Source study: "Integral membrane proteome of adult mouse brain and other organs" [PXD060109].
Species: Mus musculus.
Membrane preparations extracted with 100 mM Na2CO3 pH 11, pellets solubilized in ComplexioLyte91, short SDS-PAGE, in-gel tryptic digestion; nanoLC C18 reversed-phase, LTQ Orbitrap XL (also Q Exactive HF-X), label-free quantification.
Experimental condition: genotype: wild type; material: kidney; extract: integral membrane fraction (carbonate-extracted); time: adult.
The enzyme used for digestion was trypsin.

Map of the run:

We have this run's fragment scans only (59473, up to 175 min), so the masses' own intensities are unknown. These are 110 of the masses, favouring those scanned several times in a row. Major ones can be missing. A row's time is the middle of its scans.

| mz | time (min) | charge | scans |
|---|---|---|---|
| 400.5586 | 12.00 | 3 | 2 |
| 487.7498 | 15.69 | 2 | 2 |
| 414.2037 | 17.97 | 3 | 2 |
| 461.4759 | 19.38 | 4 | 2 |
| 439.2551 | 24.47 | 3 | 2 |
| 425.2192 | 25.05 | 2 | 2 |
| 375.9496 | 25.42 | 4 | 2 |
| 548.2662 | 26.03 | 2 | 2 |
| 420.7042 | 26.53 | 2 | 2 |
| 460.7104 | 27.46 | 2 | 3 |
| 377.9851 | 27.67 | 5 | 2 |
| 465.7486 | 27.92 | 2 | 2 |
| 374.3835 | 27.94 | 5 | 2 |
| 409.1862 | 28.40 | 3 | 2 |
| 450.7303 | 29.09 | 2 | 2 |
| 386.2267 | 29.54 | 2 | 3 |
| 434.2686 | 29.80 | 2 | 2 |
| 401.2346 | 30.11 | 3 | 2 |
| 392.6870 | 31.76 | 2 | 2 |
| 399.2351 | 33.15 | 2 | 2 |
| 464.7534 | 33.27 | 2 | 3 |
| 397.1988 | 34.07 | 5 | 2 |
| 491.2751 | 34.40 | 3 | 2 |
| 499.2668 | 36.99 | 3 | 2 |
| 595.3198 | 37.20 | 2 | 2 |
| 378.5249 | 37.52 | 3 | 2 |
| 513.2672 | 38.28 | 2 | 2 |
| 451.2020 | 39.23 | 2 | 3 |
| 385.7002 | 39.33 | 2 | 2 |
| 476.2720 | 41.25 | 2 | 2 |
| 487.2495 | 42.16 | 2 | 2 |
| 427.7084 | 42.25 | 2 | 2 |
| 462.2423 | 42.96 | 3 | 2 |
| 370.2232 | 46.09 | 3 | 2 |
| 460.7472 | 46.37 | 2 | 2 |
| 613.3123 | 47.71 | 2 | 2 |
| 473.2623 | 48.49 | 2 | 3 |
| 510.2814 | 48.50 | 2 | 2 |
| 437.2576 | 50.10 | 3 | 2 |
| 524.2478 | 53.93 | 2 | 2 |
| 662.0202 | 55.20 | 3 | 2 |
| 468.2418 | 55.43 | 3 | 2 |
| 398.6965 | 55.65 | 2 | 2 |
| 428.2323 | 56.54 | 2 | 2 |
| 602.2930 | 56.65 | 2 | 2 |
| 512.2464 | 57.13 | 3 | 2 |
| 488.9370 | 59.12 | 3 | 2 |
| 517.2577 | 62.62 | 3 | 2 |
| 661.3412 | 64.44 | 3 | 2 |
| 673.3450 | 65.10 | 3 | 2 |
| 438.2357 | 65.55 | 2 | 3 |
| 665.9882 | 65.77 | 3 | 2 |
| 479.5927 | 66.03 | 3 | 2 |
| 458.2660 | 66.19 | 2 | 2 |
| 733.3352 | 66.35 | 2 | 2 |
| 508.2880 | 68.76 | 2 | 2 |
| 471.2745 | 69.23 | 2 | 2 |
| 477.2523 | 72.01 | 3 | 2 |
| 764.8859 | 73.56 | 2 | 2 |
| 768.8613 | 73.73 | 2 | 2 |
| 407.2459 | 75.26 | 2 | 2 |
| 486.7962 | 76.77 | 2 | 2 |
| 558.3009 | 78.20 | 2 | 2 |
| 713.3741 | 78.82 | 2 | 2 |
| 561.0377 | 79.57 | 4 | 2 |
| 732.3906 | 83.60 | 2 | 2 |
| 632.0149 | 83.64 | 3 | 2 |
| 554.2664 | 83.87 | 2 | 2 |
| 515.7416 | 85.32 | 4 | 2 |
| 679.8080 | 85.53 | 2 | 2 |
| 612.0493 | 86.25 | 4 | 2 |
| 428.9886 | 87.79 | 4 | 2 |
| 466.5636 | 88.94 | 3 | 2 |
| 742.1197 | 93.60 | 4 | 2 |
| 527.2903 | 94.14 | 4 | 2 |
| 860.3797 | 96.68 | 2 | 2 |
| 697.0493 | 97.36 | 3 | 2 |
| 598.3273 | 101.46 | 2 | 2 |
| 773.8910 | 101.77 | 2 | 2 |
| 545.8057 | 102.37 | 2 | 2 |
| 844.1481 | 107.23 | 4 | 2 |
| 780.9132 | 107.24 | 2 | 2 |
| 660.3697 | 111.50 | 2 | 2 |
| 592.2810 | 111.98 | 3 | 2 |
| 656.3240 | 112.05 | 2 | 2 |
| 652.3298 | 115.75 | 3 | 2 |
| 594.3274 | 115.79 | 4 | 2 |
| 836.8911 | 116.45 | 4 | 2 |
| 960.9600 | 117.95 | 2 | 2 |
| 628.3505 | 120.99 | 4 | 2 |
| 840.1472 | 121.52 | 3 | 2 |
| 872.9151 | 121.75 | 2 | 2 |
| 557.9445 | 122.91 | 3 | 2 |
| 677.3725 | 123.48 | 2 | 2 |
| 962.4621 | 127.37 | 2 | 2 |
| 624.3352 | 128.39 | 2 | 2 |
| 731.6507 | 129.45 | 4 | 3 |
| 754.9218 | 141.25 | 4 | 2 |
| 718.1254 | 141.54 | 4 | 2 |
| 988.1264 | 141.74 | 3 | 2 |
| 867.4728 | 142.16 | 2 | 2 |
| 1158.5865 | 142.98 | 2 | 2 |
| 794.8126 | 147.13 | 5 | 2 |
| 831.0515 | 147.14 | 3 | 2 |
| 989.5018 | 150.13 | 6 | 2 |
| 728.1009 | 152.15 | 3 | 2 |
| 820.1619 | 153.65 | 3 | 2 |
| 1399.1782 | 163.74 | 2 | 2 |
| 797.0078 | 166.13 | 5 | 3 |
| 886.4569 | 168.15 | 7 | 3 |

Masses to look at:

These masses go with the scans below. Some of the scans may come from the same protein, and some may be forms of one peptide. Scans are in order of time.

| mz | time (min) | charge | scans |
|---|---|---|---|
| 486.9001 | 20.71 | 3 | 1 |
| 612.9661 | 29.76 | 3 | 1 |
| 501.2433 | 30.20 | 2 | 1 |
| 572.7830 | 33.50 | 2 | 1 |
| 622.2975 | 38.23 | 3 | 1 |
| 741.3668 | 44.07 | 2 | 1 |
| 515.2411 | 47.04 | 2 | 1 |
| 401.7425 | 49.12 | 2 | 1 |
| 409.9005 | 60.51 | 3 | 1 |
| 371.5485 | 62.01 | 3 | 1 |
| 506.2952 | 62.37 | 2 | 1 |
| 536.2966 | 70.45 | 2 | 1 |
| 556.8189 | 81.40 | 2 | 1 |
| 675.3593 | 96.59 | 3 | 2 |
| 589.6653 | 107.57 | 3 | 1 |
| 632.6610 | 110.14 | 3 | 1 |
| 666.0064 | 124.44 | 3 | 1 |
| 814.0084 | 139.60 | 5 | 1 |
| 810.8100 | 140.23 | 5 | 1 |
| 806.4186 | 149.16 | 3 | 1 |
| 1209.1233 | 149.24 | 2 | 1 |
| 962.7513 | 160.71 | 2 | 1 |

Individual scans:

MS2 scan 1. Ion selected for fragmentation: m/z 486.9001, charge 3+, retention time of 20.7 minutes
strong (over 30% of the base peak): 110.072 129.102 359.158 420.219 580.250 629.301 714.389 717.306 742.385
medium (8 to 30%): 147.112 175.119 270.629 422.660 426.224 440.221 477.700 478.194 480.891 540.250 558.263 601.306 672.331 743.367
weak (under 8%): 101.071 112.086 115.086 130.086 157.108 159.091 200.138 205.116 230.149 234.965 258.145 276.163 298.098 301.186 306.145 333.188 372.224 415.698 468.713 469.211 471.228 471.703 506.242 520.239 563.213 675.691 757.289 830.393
Hits:
1. RGEQSALHC(cam)SGTR: 0.99
Source protein: Kinesin-like protein KIF12 (Kif12, Q9D2Z8)
Matched peaks: imm(Q) = 101.071; imm(H) = 110.072; imm(R-NH3) = 112.086; y1-H2O = 157.108; y1 = 175.119; b5-H2O++ = 270.629; y2 = 276.163; internal-HC(cam) = 298.098; b6-H2O++ = 306.145; y3 = 333.188; y6++ = 359.158; y7++ = 415.698; y4 = 420.219; b8++ = 440.221; b4 = 471.228; prec-H2O+++ = 480.891; b9++ = 520.239; b5-H2O = 540.250; b5 = 558.263; y5-NH3 = 563.213; y5 = 580.250; a6 = 601.306; b6 = 629.301; a7 = 714.389; y6 = 717.306; b7 = 742.385; y7 = 830.393

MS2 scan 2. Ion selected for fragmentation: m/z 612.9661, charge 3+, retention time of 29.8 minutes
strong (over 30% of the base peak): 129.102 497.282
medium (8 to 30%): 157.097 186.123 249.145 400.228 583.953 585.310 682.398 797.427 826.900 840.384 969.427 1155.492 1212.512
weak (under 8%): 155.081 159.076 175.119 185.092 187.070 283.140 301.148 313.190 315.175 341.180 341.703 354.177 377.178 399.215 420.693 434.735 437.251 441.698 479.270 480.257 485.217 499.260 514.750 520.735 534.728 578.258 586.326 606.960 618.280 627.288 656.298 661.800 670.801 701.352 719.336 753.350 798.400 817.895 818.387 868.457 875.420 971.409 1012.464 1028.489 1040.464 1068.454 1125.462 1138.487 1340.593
Hits:
1. SPGTRPEDEADGKPPQR: 0.99
Source protein: Sodium- and chloride-dependent taurine transporter (Slc6a6, O35316)
Matched peaks: internal-PG = 155.081; a2 = 157.097; internal-GT = 159.076; y1 = 175.119; b2 = 185.092; internal-GK = 186.123; internal-AD = 187.070; y4++ = 249.145; internal-DGK = 301.148; y5++ = 313.190; internal-GTR = 315.175; y6++ = 341.703; b7-H2O++ = 354.177; y7++ = 399.215; y3 = 400.228; b8++ = 420.693; y8++ = 434.735; y4-H2O = 479.270; y4-NH3 = 480.257; b9++ = 485.217; y4 = 497.282; b5 = 499.260; b10++ = 520.735; y16+++ = 583.953; prec-H2O+++ = 606.960; b13-H2O++ = 661.800; b13++ = 670.801; y6 = 682.398; b14++ = 719.336; y7 = 797.427; y14++ = 798.400; y15-H2O++ = 817.895; y15-NH3++ = 818.387; y15++ = 826.900; b8 = 840.384; y8 = 868.457; y16++ = 875.420; b9 = 969.427; a10 = 1012.464; b10 = 1040.464; b11 = 1155.492; b12 = 1212.512; b13 = 1340.593

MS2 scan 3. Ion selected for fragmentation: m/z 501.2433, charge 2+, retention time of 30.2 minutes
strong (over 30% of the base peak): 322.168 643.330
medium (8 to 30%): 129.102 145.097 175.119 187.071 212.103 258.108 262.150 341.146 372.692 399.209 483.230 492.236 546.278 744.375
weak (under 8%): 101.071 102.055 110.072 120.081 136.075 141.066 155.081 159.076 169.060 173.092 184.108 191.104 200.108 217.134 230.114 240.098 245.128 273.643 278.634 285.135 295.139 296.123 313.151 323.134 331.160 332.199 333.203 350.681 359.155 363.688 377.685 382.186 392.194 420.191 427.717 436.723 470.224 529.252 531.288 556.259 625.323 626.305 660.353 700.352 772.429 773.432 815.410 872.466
Hits:
1. EGATPFHSR: 0.99
Source protein: Sodium- and chloride-dependent taurine transporter (Slc6a6, O35316)
Matched peaks: a1 = 102.055; imm(H) = 110.072; imm(F) = 120.081; internal-AT-CO = 145.097; internal-AT-H2O = 155.081; a2 = 159.076; b2-H2O = 169.060; internal-AT = 173.092; y1 = 175.119; b2 = 187.071; internal-PF-CO = 217.134; a3 = 230.114; b3-H2O = 240.098; internal-PF = 245.128; b3 = 258.108; y2 = 262.150; y4++ = 273.643; internal-FH = 285.135; y5++ = 322.168; a4 = 331.160; b4-H2O = 341.146; b4 = 359.155; y6-H2O++ = 363.688; y6++ = 372.692; y3-NH3 = 382.186; y3 = 399.209; y8-H2O++ = 427.717; y8++ = 436.723; internal-TPFH = 483.230; prec-H2O++ = 492.236; y4-NH3 = 529.252; y4 = 546.278; y5-H2O = 625.323; y5-NH3 = 626.305; y5 = 643.330; y6 = 744.375; y7 = 815.410

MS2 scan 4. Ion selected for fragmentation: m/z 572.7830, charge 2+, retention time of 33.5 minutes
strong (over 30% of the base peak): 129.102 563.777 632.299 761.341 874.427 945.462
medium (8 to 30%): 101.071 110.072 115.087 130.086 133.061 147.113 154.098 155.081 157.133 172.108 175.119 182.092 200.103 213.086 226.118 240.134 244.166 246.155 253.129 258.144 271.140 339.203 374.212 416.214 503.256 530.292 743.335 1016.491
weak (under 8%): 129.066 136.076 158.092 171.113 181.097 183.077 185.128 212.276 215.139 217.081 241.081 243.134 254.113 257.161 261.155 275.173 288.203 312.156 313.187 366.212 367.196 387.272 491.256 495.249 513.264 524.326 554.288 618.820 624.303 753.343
Hits:
1. QAALEEEQAR: 0.99
Source protein: Phosphatidylinositol-binding clathrin assembly protein (Picalm, Q7M6Y3)
Matched peaks: a1 = 101.071; internal-AL-CO = 157.133; y1-NH3 = 158.092; a2 = 172.108; y1 = 175.119; b2-H2O = 182.092; b2-NH3 = 183.077; internal-AL = 185.128; b2 = 200.103; internal-LE-CO = 215.139; internal-LE = 243.134; y2 = 246.155; b3-H2O = 253.129; b3-NH3 = 254.113; b3 = 271.140; b4-H2O = 366.212; b4-NH3 = 367.196; y3 = 374.212; y4 = 503.256; b5 = 513.264; prec-H2O++ = 563.777; b6-H2O = 624.303; y5 = 632.299; y6-H2O = 743.335; b7-H2O = 753.343; y6 = 761.341; y7 = 874.427; y8 = 945.462; y9 = 1016.491

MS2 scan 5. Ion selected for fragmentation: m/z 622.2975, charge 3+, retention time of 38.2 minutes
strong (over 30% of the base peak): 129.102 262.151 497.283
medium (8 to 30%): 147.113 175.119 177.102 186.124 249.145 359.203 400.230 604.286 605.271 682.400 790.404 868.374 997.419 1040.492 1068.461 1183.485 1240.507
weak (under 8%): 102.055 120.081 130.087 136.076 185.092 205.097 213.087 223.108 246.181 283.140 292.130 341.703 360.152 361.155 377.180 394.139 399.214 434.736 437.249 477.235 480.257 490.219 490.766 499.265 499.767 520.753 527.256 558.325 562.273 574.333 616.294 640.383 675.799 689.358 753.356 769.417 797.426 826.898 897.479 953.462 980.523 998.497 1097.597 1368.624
Compared with scan 2, this peptide measures about 27.99 Da heavier. Recurring here: scan 2's y4, y4++, y6, y6++, y7, y7++, y8++ and y15++. Shifted by that mass: that scan's b2 to 213.087, b5 to 527.256, b8 to 868.374, b9 to 997.419, b10 to 1068.461.
Hits:
1. (fo)-SPGTRPEDEADGKPPQR: 0.80
2. S(fo)PGTRPEDEADGKPPQR: 0.05
Too few site-determining ions to place the modification firmly.
Source protein: Sodium- and chloride-dependent taurine transporter (Slc6a6, O35316)
Matched peaks (top candidate): imm(E) = 102.055; y1 = 175.119; a2 = 185.092; internal-GK = 186.124; b2 = 213.087; y4++ = 249.145; y6++ = 341.703; b7++ = 377.180; y7++ = 399.214; y3 = 400.230; y8++ = 434.736; y4-NH3 = 480.257; y4 = 497.283; a5 = 499.265; b5 = 527.256; prec-H2O+++ = 616.294; b13-H2O++ = 675.799; y6 = 682.400; b7 = 753.356; y7 = 797.426; y15++ = 826.898; b8 = 868.374; b9 = 997.419; b10 = 1068.461; b11 = 1183.485; b12 = 1240.507

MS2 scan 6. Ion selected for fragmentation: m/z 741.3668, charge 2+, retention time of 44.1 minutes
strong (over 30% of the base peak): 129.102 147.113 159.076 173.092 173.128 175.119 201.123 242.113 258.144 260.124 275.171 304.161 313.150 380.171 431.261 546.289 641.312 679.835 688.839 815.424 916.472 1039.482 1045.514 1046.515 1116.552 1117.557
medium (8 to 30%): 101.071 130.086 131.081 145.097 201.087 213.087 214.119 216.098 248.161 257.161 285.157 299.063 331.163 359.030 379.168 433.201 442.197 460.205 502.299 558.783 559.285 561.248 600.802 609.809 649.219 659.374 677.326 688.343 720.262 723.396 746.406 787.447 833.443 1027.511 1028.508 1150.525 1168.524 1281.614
Hits:
1. TVIETC(triox)REAGVQK: 0.85
Source protein: Sterol-4-alpha-carboxylate 3-dehydrogenase, decarboxylating (Nsdhl, Q9R1J0)
Matched peaks: imm(Q) = 101.071; y1-H2O = 129.102; y1-NH3 = 130.086; y1 = 147.113; a2 = 173.128; b2 = 201.123; y2-H2O = 257.161; y2-NH3 = 258.144; y2 = 275.171; internal-GVQ = 285.157; y4 = 431.261; y5 = 502.299; y11++ = 641.312; y7 = 787.447; y9 = 1039.482; y10-H2O = 1150.525; y10 = 1168.524; y11 = 1281.614

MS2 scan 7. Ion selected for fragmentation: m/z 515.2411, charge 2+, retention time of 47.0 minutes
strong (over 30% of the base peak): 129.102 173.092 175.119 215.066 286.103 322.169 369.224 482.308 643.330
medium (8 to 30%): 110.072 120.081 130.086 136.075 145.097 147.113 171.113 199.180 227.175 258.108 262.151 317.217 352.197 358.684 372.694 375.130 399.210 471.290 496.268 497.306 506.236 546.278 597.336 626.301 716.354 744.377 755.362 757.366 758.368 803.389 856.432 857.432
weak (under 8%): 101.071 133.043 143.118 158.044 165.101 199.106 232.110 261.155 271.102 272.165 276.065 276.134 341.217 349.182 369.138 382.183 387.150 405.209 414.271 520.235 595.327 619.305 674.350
Relative to scan 3, the neutral mass is about 28.00 Da heavier. Recurring here: scan 3's y1, y2, y3, y4, y5, y5++, y6 and y6++. Shifted by that mass: that scan's b2 to 215.066, b3 to 286.103, b4 to 387.150.
Hits:
1. (fo)-EGATPFHSR: 0.90
Source protein: Sodium- and chloride-dependent taurine transporter (Slc6a6, O35316)
Matched peaks: imm(H) = 110.072; imm(F) = 120.081; internal-AT-CO = 145.097; b1 = 158.044; internal-TP-CO = 171.113; internal-AT = 173.092; y1 = 175.119; internal-TP = 199.106; b2 = 215.066; a3 = 258.108; y2 = 262.151; b3 = 286.103; y5++ = 322.169; b4-H2O = 369.138; y6++ = 372.694; y3-NH3 = 382.183; b4 = 387.150; y3 = 399.210; prec-H2O++ = 506.236; y4 = 546.278; y5-NH3 = 626.301; y5 = 643.330; y6 = 744.377

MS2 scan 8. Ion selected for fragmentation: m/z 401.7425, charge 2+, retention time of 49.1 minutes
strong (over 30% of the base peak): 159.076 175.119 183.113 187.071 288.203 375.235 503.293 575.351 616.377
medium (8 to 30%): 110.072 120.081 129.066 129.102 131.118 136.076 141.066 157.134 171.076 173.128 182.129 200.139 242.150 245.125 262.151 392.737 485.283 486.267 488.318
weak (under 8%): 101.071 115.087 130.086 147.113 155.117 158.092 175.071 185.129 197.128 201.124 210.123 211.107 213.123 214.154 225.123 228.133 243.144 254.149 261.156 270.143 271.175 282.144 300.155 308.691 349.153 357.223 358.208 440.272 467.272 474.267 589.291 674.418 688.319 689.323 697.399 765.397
Hits:
1. QVSSLIR: 0.70
2. QVSLSIR: 0.25
The peaks leave doubt about the order of one residue pair.
Source protein: Lysophospholipid acyltransferase 5 (Lpcat3, Q91V01), if the peptide is right
Matched peaks (top candidate): a1 = 101.071; y1-NH3 = 158.092; y1 = 175.119; a2 = 200.139; b2-H2O = 210.123; b2-NH3 = 211.107; b2 = 228.133; y2-NH3 = 271.175; y2 = 288.203; prec-H2O++ = 392.737; y4 = 488.318; y5 = 575.351; y6 = 674.418

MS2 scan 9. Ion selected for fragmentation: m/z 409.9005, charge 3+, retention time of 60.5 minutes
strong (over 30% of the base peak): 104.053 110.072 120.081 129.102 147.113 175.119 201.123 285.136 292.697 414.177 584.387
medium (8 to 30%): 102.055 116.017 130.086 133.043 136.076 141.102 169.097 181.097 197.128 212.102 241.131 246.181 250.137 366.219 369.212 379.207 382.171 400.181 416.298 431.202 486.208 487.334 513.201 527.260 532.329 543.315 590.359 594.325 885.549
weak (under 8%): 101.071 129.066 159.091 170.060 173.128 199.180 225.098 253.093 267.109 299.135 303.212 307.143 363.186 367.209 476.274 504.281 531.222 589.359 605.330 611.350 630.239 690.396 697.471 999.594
Hits:
1. MPNSTIPALKR: 0.99
Source protein: Lysophospholipid acyltransferase 5 (Lpcat3, Q91V01)
Matched peaks: imm(M) = 104.053; y1 = 175.119; y5++ = 292.697; internal-PNS = 299.135; y2 = 303.212; y10+++ = 366.219; internal-PNST = 400.181; y3 = 416.298; y4 = 487.334; b5 = 531.222; y5 = 584.387; y6 = 697.471; y8 = 885.549; y9 = 999.594

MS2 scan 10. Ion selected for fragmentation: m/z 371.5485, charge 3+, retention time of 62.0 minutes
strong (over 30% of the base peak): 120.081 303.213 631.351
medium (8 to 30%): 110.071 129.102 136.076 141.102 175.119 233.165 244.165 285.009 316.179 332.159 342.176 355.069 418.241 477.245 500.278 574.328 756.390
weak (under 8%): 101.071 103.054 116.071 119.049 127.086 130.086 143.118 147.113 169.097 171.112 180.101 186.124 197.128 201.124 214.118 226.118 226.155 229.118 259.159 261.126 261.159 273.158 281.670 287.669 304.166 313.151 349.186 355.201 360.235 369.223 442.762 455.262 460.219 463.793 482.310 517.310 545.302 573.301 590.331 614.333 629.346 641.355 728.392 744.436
Hits:
1. GLTLPGAGEGIK: 0.90
Source protein: Sodium- and chloride-dependent taurine transporter (Slc6a6, O35316)
Matched peaks: y1-H2O = 129.102; y1-NH3 = 130.086; a2 = 143.118; y1 = 147.113; b2 = 171.112; a3 = 244.165; y6++ = 287.669; y7++ = 316.179; b5 = 482.310; y6 = 574.328; y7 = 631.351; y8 = 728.392

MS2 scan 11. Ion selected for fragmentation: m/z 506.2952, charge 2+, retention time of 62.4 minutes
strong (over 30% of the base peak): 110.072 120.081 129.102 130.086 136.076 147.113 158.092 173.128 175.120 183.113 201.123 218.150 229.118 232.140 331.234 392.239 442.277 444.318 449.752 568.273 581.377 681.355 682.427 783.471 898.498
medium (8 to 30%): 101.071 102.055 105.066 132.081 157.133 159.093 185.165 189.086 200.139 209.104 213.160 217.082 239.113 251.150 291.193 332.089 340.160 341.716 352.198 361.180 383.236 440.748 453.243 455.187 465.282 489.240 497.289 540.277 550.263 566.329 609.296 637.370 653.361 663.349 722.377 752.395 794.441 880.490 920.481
Hits:
1. LDTTHLLAK: 0.99
Source protein: Epimerase family protein SDR39U1 (Sdr39u1, Q5M8N4)
Matched peaks: imm(H) = 110.072; y1-H2O = 129.102; y1-NH3 = 130.086; y1 = 147.113; internal-DT-CO = 189.086; y2-H2O = 200.139; a2 = 201.123; internal-DT = 217.082; y2 = 218.150; b2 = 229.118; internal-TH = 239.113; internal-HL = 251.150; y5++ = 291.193; y3 = 331.234; internal-TTH = 340.160; y6++ = 341.716; internal-THL = 352.198; y7-H2O++ = 383.236; y7++ = 392.239; y8-H2O++ = 440.748; y4 = 444.318; y8++ = 449.752; internal-TTHL = 453.243; internal-DTTH = 455.187; internal-THLL = 465.282; prec-H2O++ = 497.289; a5 = 540.277; b5-H2O = 550.263; b5 = 568.273; y5 = 581.377; a6 = 653.361; b6-H2O = 663.349; b6 = 681.355; y6 = 682.427; y7 = 783.471; b7 = 794.441; y8-H2O = 880.490; y8 = 898.498

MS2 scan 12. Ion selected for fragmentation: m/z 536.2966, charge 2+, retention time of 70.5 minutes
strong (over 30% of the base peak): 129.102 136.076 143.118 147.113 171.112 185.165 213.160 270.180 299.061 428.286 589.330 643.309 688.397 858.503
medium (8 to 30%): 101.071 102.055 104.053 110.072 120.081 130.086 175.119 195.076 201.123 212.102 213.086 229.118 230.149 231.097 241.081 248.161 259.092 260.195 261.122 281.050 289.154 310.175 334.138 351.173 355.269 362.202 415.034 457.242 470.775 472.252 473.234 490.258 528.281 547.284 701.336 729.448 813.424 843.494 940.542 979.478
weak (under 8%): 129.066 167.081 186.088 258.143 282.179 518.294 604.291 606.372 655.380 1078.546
Relative to scan 9, this peptide measures about 156.10 Da lighter. Moved by the same mass: that scan's y2 to 147.113 (y1 here), y3 to 260.195 (y2 here), y5 to 428.286 (y4 here), y8 to 729.448 (y7 here), y9 to 843.494 (y8 here).
Hits:
1. MPNSTIPALK: 0.99
Source protein: Lysophospholipid acyltransferase 5 (Lpcat3, Q91V01)
Matched peaks: imm(M) = 104.053; y1-H2O = 129.102; y1-NH3 = 130.086; y1 = 147.113; y2 = 260.195; y4 = 428.286; y9++ = 470.775; y7 = 729.448; y8 = 843.494; y9 = 940.542
Further peaks fit a co-eluting peptide: VLGIVVQNTK/2 at m/z 535.83, with b2 = 213.160; y2 = 248.161; b3 = 270.180; y3 = 362.202; y4 = 490.258; y5 = 589.330; y6 = 688.397; y8 = 858.503

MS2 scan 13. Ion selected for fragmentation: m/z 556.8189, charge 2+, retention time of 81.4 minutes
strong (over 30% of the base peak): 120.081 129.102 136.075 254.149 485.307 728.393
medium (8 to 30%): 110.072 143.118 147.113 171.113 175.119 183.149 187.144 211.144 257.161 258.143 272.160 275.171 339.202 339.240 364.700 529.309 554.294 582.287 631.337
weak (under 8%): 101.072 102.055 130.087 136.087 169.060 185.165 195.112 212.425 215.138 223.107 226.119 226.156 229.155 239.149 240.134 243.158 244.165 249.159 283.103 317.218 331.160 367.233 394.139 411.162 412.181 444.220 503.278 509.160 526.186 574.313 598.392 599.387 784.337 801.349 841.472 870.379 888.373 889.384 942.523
The same neutral mass as scan 10, at another charge, but 19 min later. Recurring here: that scan's b2, y1, y7 and y8.
Hits:
1. GLTLPGAGEGIK: 0.99
Source protein: Sodium- and chloride-dependent taurine transporter (Slc6a6, O35316)
Matched peaks: imm(E) = 102.055; y1-H2O = 129.102; y1-NH3 = 130.087; a2 = 143.118; y1 = 147.113; b2 = 171.113; internal-PGA = 226.119; a3 = 244.165; b3-H2O = 254.149; b3 = 272.160; y3 = 317.218; internal-LPGA = 339.202; y8++ = 364.700; b4-H2O = 367.233; internal-PGAGE = 412.181; y5 = 503.278; y6 = 574.313; y7 = 631.337; y8 = 728.393; y9 = 841.472; y10 = 942.523

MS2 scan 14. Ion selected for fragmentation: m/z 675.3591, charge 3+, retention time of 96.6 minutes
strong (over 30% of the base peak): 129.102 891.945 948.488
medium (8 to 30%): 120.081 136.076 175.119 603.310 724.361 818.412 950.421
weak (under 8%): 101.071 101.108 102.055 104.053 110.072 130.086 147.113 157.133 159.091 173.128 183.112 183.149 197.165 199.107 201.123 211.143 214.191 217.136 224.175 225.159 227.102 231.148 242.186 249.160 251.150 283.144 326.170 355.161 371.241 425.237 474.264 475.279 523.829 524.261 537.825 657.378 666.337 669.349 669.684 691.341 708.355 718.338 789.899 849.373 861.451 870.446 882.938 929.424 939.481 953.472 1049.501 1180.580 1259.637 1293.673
Hits:
1. KLFGYRPLVTMDEAVER: 0.99
Source protein: Sterol-4-alpha-carboxylate 3-dehydrogenase, decarboxylating (Nsdhl, Q9R1J0)
Matched peaks: a1 = 101.108; imm(E) = 102.055; imm(M) = 104.053; imm(F) = 120.081; imm(Y) = 136.076; internal-VT-CO = 173.128; y1 = 175.119; internal-VT-H2O = 183.112; internal-PL-CO = 183.149; internal-VT = 201.123; internal-PL = 211.143; a2 = 214.191; b2-H2O = 224.175; b2-NH3 = 225.159; b2 = 242.186; b3-H2O = 371.241; y4 = 474.264; internal-FGYR = 524.261; b9++ = 537.825; y5 = 603.310; prec-H2O+++ = 669.349; prec-NH3+++ = 669.684; y6 = 718.338; y13++ = 789.899; y14++ = 818.412; y7 = 849.373; y15-H2O++ = 882.938; y15++ = 891.945; y16-H2O++ = 939.481; y16++ = 948.488; y8 = 950.421; y9 = 1049.501; y11 = 1259.637

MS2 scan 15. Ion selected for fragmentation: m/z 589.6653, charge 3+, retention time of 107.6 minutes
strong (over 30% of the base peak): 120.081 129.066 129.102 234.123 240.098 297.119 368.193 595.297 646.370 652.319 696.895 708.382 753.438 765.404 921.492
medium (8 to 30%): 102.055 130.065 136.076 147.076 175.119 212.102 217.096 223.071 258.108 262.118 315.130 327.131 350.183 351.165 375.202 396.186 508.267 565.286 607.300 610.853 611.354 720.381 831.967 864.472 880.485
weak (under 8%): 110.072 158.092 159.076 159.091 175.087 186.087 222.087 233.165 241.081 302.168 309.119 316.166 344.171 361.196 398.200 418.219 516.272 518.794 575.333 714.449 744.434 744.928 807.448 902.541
Hits:
1. NFLTAAIRPHGIFGPR: 0.99
Source protein: Sterol-4-alpha-carboxylate 3-dehydrogenase, decarboxylating (Nsdhl, Q9R1J0)
Matched peaks: imm(H) = 110.072; imm(F) = 120.081; y1-NH3 = 158.092; y1 = 175.119; a2 = 234.123; b2 = 262.118; b3 = 375.202; y9++ = 518.794; y10++ = 575.333; y11++ = 610.853; y11++ isotope = 611.354; y6 = 646.370; y13++ = 696.895; y14-H2O++ = 744.434; y14-NH3++ = 744.928; y14++ = 753.438; y8 = 880.485

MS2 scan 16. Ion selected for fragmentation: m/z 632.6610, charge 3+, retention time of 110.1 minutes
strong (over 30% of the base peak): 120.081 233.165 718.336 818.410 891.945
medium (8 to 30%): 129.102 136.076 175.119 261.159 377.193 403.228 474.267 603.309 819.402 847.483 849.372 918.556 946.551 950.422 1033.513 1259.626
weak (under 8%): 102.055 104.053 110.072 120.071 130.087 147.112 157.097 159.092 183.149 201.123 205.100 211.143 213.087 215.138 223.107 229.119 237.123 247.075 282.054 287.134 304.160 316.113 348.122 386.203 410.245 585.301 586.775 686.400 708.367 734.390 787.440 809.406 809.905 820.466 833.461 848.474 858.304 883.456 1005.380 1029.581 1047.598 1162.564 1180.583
Relative to scan 14, this peptide measures about 128.09 Da lighter. Shared peaks include scan 14's y4, y5, y6, y7, y8, y11, y14++ and y15++.
Hits:
1. LFGYRPLVTMDEAVER: 0.99
Source protein: Sterol-4-alpha-carboxylate 3-dehydrogenase, decarboxylating (Nsdhl, Q9R1J0)
Matched peaks: imm(E) = 102.055; imm(M) = 104.053; imm(F) = 120.081; imm(Y) = 136.076; y1 = 175.119; internal-PL-CO = 183.149; internal-VT = 201.123; internal-PL = 211.143; internal-VE = 229.119; a2 = 233.165; internal-MD = 247.075; b2 = 261.159; y2-NH3 = 287.134; y2 = 304.160; internal-DEA = 316.113; internal-TMD = 348.122; internal-GYR = 377.193; y3-NH3 = 386.203; y3 = 403.228; y4 = 474.267; y5-H2O = 585.301; y5 = 603.309; y12++ = 708.367; y6 = 718.336; b6 = 734.390; y14-H2O++ = 809.406; y14-NH3++ = 809.905; y14++ = 818.410; b7 = 847.483; y7 = 849.372; y15++ = 891.945; a8 = 918.556; b8 = 946.551; y8 = 950.422; b9-H2O = 1029.581; b9 = 1047.598; y10 = 1162.564; y11 = 1259.626

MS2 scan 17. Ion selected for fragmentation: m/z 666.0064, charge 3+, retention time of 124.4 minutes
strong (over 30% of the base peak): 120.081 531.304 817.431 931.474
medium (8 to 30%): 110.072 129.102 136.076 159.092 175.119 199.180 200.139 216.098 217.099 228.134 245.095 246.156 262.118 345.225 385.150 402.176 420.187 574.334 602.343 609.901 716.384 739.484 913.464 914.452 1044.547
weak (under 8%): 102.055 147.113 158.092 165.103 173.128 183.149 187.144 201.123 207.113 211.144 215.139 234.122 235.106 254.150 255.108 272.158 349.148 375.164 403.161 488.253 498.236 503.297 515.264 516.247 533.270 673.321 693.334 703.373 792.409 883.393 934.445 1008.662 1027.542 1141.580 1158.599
Hits:
1. FNGTIASFNINTNAWVAR: 0.99
Source protein: Lysophospholipid acyltransferase 5 (Lpcat3, Q91V01)
Matched peaks: imm(F) = 120.081; y1-NH3 = 158.092; imm(W) = 159.092; y1 = 175.119; internal-TI-CO = 187.144; internal-NI-CO = 200.139; internal-SF-CO = 207.113; internal-TI = 215.139; internal-NT = 216.098; internal-SF-H2O = 217.099; internal-NI = 228.134; a2 = 234.122; internal-SF = 235.106; y2 = 246.156; internal-GTI-H2O = 254.150; b2 = 262.118; internal-GTI = 272.158; y3 = 345.225; internal-SFN = 349.148; b4-H2O = 402.176; b4-NH3 = 403.161; b4 = 420.187; b5-H2O = 515.264; b5-NH3 = 516.247; y4 = 531.304; b5 = 533.270; y5 = 602.343; y6 = 716.384; y7 = 817.431; y8-H2O = 913.464; y8-NH3 = 914.452; y8 = 931.474; b9-H2O = 934.445; y10-NH3 = 1141.580; y10 = 1158.599

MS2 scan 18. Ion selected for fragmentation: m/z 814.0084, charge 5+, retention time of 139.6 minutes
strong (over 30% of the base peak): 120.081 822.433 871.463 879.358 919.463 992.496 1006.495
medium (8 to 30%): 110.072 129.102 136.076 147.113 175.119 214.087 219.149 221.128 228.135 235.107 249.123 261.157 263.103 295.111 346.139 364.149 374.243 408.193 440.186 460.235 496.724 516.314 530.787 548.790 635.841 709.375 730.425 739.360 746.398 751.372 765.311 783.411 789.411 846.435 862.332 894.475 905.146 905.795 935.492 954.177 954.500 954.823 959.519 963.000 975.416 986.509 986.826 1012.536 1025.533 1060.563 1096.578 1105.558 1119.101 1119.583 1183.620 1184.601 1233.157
Hits:
1. FM(ox)IGNGENLVDFTFVENVVHGHILAAEHLSQDAALGGK: 0.99
Source protein: Sterol-4-alpha-carboxylate 3-dehydrogenase, decarboxylating (Nsdhl, Q9R1J0)
Matched peaks: imm(H) = 110.072; imm(F) = 120.081; y1-H2O = 129.102; y1 = 147.113; internal-FT-CO = 221.128; internal-NL = 228.135; internal-DF-CO = 235.107; internal-FT = 249.123; y3 = 261.157; internal-DF = 263.103; b2 = 295.111; internal-DFT-H2O = 346.139; internal-DFT = 364.149; y4 = 374.243; b3 = 408.193; y6 = 516.314; y11++ = 548.790; y22+++ = 746.398; b7 = 765.311; y23+++ = 789.411; y24+++ = 822.433; y9 = 846.435; b8-NH3 = 862.332; y25+++ = 871.463; b8 = 879.358; y18++ = 894.475; y26+++ = 905.146; y27+++ = 954.177; y19-NH3++ = 954.500; y10 = 959.519; y19++ = 963.000; b9-NH3 = 975.416; y28+++ = 992.496; y20++ = 1012.536; y29+++ = 1025.533; y11 = 1096.578; y22++ = 1119.101; y23++ = 1183.620; y24++ = 1233.157

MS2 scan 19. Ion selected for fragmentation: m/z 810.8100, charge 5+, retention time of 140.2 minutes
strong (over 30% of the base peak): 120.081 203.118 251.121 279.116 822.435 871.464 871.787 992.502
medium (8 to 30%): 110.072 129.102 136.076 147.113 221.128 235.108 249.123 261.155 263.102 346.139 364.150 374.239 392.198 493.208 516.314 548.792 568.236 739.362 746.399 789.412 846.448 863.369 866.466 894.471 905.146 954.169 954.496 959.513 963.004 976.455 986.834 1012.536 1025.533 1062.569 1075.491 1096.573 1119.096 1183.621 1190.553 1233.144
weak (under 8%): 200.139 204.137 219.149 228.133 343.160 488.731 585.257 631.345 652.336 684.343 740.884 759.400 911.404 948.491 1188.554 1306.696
Against scan 18, the neutral mass is about 15.99 Da lighter. Recurring here: that scan's y23+++, y24++, y24+++, y25+++, y26+++, y27+++, y28+++ and y29+++. Moved by the same mass: that scan's b2 to 279.116, b3 to 392.198, b8 to 863.369.
Hits:
1. FMIGNGENLVDFTFVENVVHGHILAAEHLSQDAALGGK: 0.99
Source protein: Sterol-4-alpha-carboxylate 3-dehydrogenase, decarboxylating (Nsdhl, Q9R1J0)
Matched peaks: imm(H) = 110.072; imm(F) = 120.081; y1-H2O = 129.102; y1 = 147.113; internal-NL-CO = 200.139; y2 = 204.137; internal-FT-CO = 221.128; internal-NL = 228.133; internal-DF-CO = 235.108; internal-FT = 249.123; a2 = 251.121; y3 = 261.155; internal-DF = 263.102; b2 = 279.116; internal-VEN = 343.160; internal-DFT-H2O = 346.139; internal-DFT = 364.150; y4 = 374.239; b3 = 392.198; y6 = 516.314; y11++ = 548.792; y7 = 631.345; y14++ = 684.343; y15++ = 740.884; y22+++ = 746.399; y8 = 759.400; y23+++ = 789.412; y24+++ = 822.435; b8 = 863.369; y25+++ = 871.464; y18++ = 894.471; y26+++ = 905.146; y27+++ = 954.169; y19-NH3++ = 954.496; y10 = 959.513; y19++ = 963.004; b9 = 976.455; y28+++ = 992.502; y20++ = 1012.536; y29+++ = 1025.533; y11 = 1096.573; y22++ = 1119.096; y23++ = 1183.621; b11 = 1190.553; y24++ = 1233.144; y25++ = 1306.696

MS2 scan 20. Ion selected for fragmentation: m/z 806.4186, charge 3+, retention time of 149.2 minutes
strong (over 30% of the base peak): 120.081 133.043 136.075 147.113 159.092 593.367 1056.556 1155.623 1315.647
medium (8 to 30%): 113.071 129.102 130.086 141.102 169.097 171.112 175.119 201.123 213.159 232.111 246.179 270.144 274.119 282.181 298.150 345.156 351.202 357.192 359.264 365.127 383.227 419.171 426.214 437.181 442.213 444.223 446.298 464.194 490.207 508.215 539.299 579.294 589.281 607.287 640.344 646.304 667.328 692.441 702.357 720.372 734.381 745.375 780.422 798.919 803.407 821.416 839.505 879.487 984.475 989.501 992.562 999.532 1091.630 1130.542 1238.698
Hits:
1. YSWAVITPALC(cam)VGC(cam)FVFSLVK: 0.99
Source protein: Sodium- and chloride-dependent taurine transporter (Slc6a6, O35316)
Matched peaks: imm(F) = 120.081; y1-H2O = 129.102; y1-NH3 = 130.086; imm(C(cam)) = 133.043; imm(Y) = 136.075; internal-PA-CO = 141.102; y1 = 147.113; imm(W) = 159.092; internal-PA = 169.097; internal-AV = 171.112; internal-SL = 201.123; internal-VI = 213.159; y2 = 246.179; internal-TPA = 270.144; internal-SW = 274.119; internal-PAL = 282.181; internal-SWA = 345.156; internal-WAV = 357.192; y3 = 359.264; internal-GC(cam)F = 365.127; internal-ITPA = 383.227; b3-H2O = 419.171; b3 = 437.181; internal-PALC(cam) = 442.213; internal-SWAV = 444.223; y4 = 446.298; internal-VGC(cam)F = 464.194; b4-H2O = 490.207; b4 = 508.215; a5 = 579.294; b5-H2O = 589.281; y5 = 593.367; b5 = 607.287; y6 = 692.441; b6-H2O = 702.357; b6 = 720.372; y14++ = 798.919; b7-H2O = 803.407; b7 = 821.416; y7 = 839.505; b9 = 989.501; y8 = 999.532; y9 = 1056.556; y10 = 1155.623; y11 = 1315.647

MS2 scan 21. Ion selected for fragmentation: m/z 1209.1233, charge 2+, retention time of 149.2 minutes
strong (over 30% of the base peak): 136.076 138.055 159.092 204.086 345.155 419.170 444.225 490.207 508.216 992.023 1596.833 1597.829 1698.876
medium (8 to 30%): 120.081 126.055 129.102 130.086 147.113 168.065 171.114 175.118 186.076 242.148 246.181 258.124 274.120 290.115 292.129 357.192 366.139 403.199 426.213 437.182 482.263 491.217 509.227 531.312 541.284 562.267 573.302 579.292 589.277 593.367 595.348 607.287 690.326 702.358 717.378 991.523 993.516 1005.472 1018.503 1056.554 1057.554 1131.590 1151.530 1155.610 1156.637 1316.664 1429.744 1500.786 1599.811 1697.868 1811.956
Same neutral mass as scan 20, in a different charge state and at about the same time. Recurring here: that scan's b3, b4, b5, y1, y2, y5, y9 and y10.
Hits:
1. YSWAVITPALC(cam)VGC(cam)FVFSLVK: 0.99
Source protein: Sodium- and chloride-dependent taurine transporter (Slc6a6, O35316)
Matched peaks: imm(F) = 120.081; y1-H2O = 129.102; y1-NH3 = 130.086; imm(Y) = 136.076; y1 = 147.113; imm(W) = 159.092; y2 = 246.181; internal-SWA = 345.155; internal-WAV = 357.192; b3-H2O = 419.170; b3 = 437.182; internal-SWAV = 444.225; b4-H2O = 490.207; b4 = 508.216; internal-PALC(cam)V = 541.284; a5 = 579.292; b5-H2O = 589.277; y5 = 593.367; b5 = 607.287; b6-H2O = 702.358; y9 = 1056.554; y9 isotope = 1057.554; y10 = 1155.610; y14 = 1596.833; y15 = 1697.868

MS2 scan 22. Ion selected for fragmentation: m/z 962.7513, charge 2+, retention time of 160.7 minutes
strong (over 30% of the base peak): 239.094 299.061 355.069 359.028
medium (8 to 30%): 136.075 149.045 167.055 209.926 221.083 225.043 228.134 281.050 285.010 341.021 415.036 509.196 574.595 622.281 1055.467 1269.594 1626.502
Hits: unidentified

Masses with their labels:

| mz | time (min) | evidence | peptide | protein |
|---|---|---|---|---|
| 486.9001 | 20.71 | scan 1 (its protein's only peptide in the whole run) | RGEQSALHC(cam)SGTR | Kif12 (rests on one peptide) |
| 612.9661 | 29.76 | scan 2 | SPGTRPEDEADGKPPQR | Slc6a6 |
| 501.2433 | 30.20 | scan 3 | EGATPFHSR | Slc6a6 |
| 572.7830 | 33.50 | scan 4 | QAALEEEQAR | Picalm |
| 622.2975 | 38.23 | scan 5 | (fo)-SPGTRPEDEADGKPPQR (site uncertain) | Slc6a6 |
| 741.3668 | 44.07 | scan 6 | TVIETC(triox)REAGVQK | Nsdhl |
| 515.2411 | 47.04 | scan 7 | (fo)-EGATPFHSR | Slc6a6 |
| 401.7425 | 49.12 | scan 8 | QVSSLIR (uncertain) | Lpcat3, if the peptide is right |
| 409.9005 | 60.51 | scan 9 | MPNSTIPALKR | Lpcat3 |
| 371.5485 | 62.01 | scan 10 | GLTLPGAGEGIK | Slc6a6 |
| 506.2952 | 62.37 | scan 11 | LDTTHLLAK | Sdr39u1 |
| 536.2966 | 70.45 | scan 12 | MPNSTIPALK | Lpcat3 |
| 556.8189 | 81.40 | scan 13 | GLTLPGAGEGIK | Slc6a6 |
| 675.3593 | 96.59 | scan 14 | KLFGYRPLVTMDEAVER | Nsdhl |
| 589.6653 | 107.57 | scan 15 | NFLTAAIRPHGIFGPR | Nsdhl |
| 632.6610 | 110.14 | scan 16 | LFGYRPLVTMDEAVER | Nsdhl |
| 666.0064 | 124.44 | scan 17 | FNGTIASFNINTNAWVAR | Lpcat3 |
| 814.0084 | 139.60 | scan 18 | FM(ox)IGNGENLVDFTFVENVVHGHILAAEHLSQDAALGGK | Nsdhl |
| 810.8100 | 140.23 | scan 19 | FMIGNGENLVDFTFVENVVHGHILAAEHLSQDAALGGK | Nsdhl |
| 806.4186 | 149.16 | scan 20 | YSWAVITPALC(cam)VGC(cam)FVFSLVK | Slc6a6 |
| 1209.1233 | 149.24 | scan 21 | YSWAVITPALC(cam)VGC(cam)FVFSLVK | Slc6a6 |
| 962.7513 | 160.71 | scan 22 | unknown | - |

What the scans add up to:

- Scans 2, 3, 5, 7, 10, 13, 20 and 21: 4 peptides of Sodium- and chloride-dependent taurine transporter (Slc6a6, O35316). These scans cover residues 25-41, 264-275, 506-526 and 593-601 of its 621 residues.
- Scans 6, 14, 15, 16, 18 and 19: 5 peptides of Sterol-4-alpha-carboxylate 3-dehydrogenase, decarboxylating (Nsdhl, Q9R1J0). These scans cover residues 116-128, 181-196, 215-252 and 334-350 of its 362 residues.
- Scans 9, 12 and 17: 3 peptides of Lysophospholipid acyltransferase 5 (Lpcat3, Q91V01). These scans cover residues 223-233 and 330-347 of its 487 residues. Scan 8 may belong here too.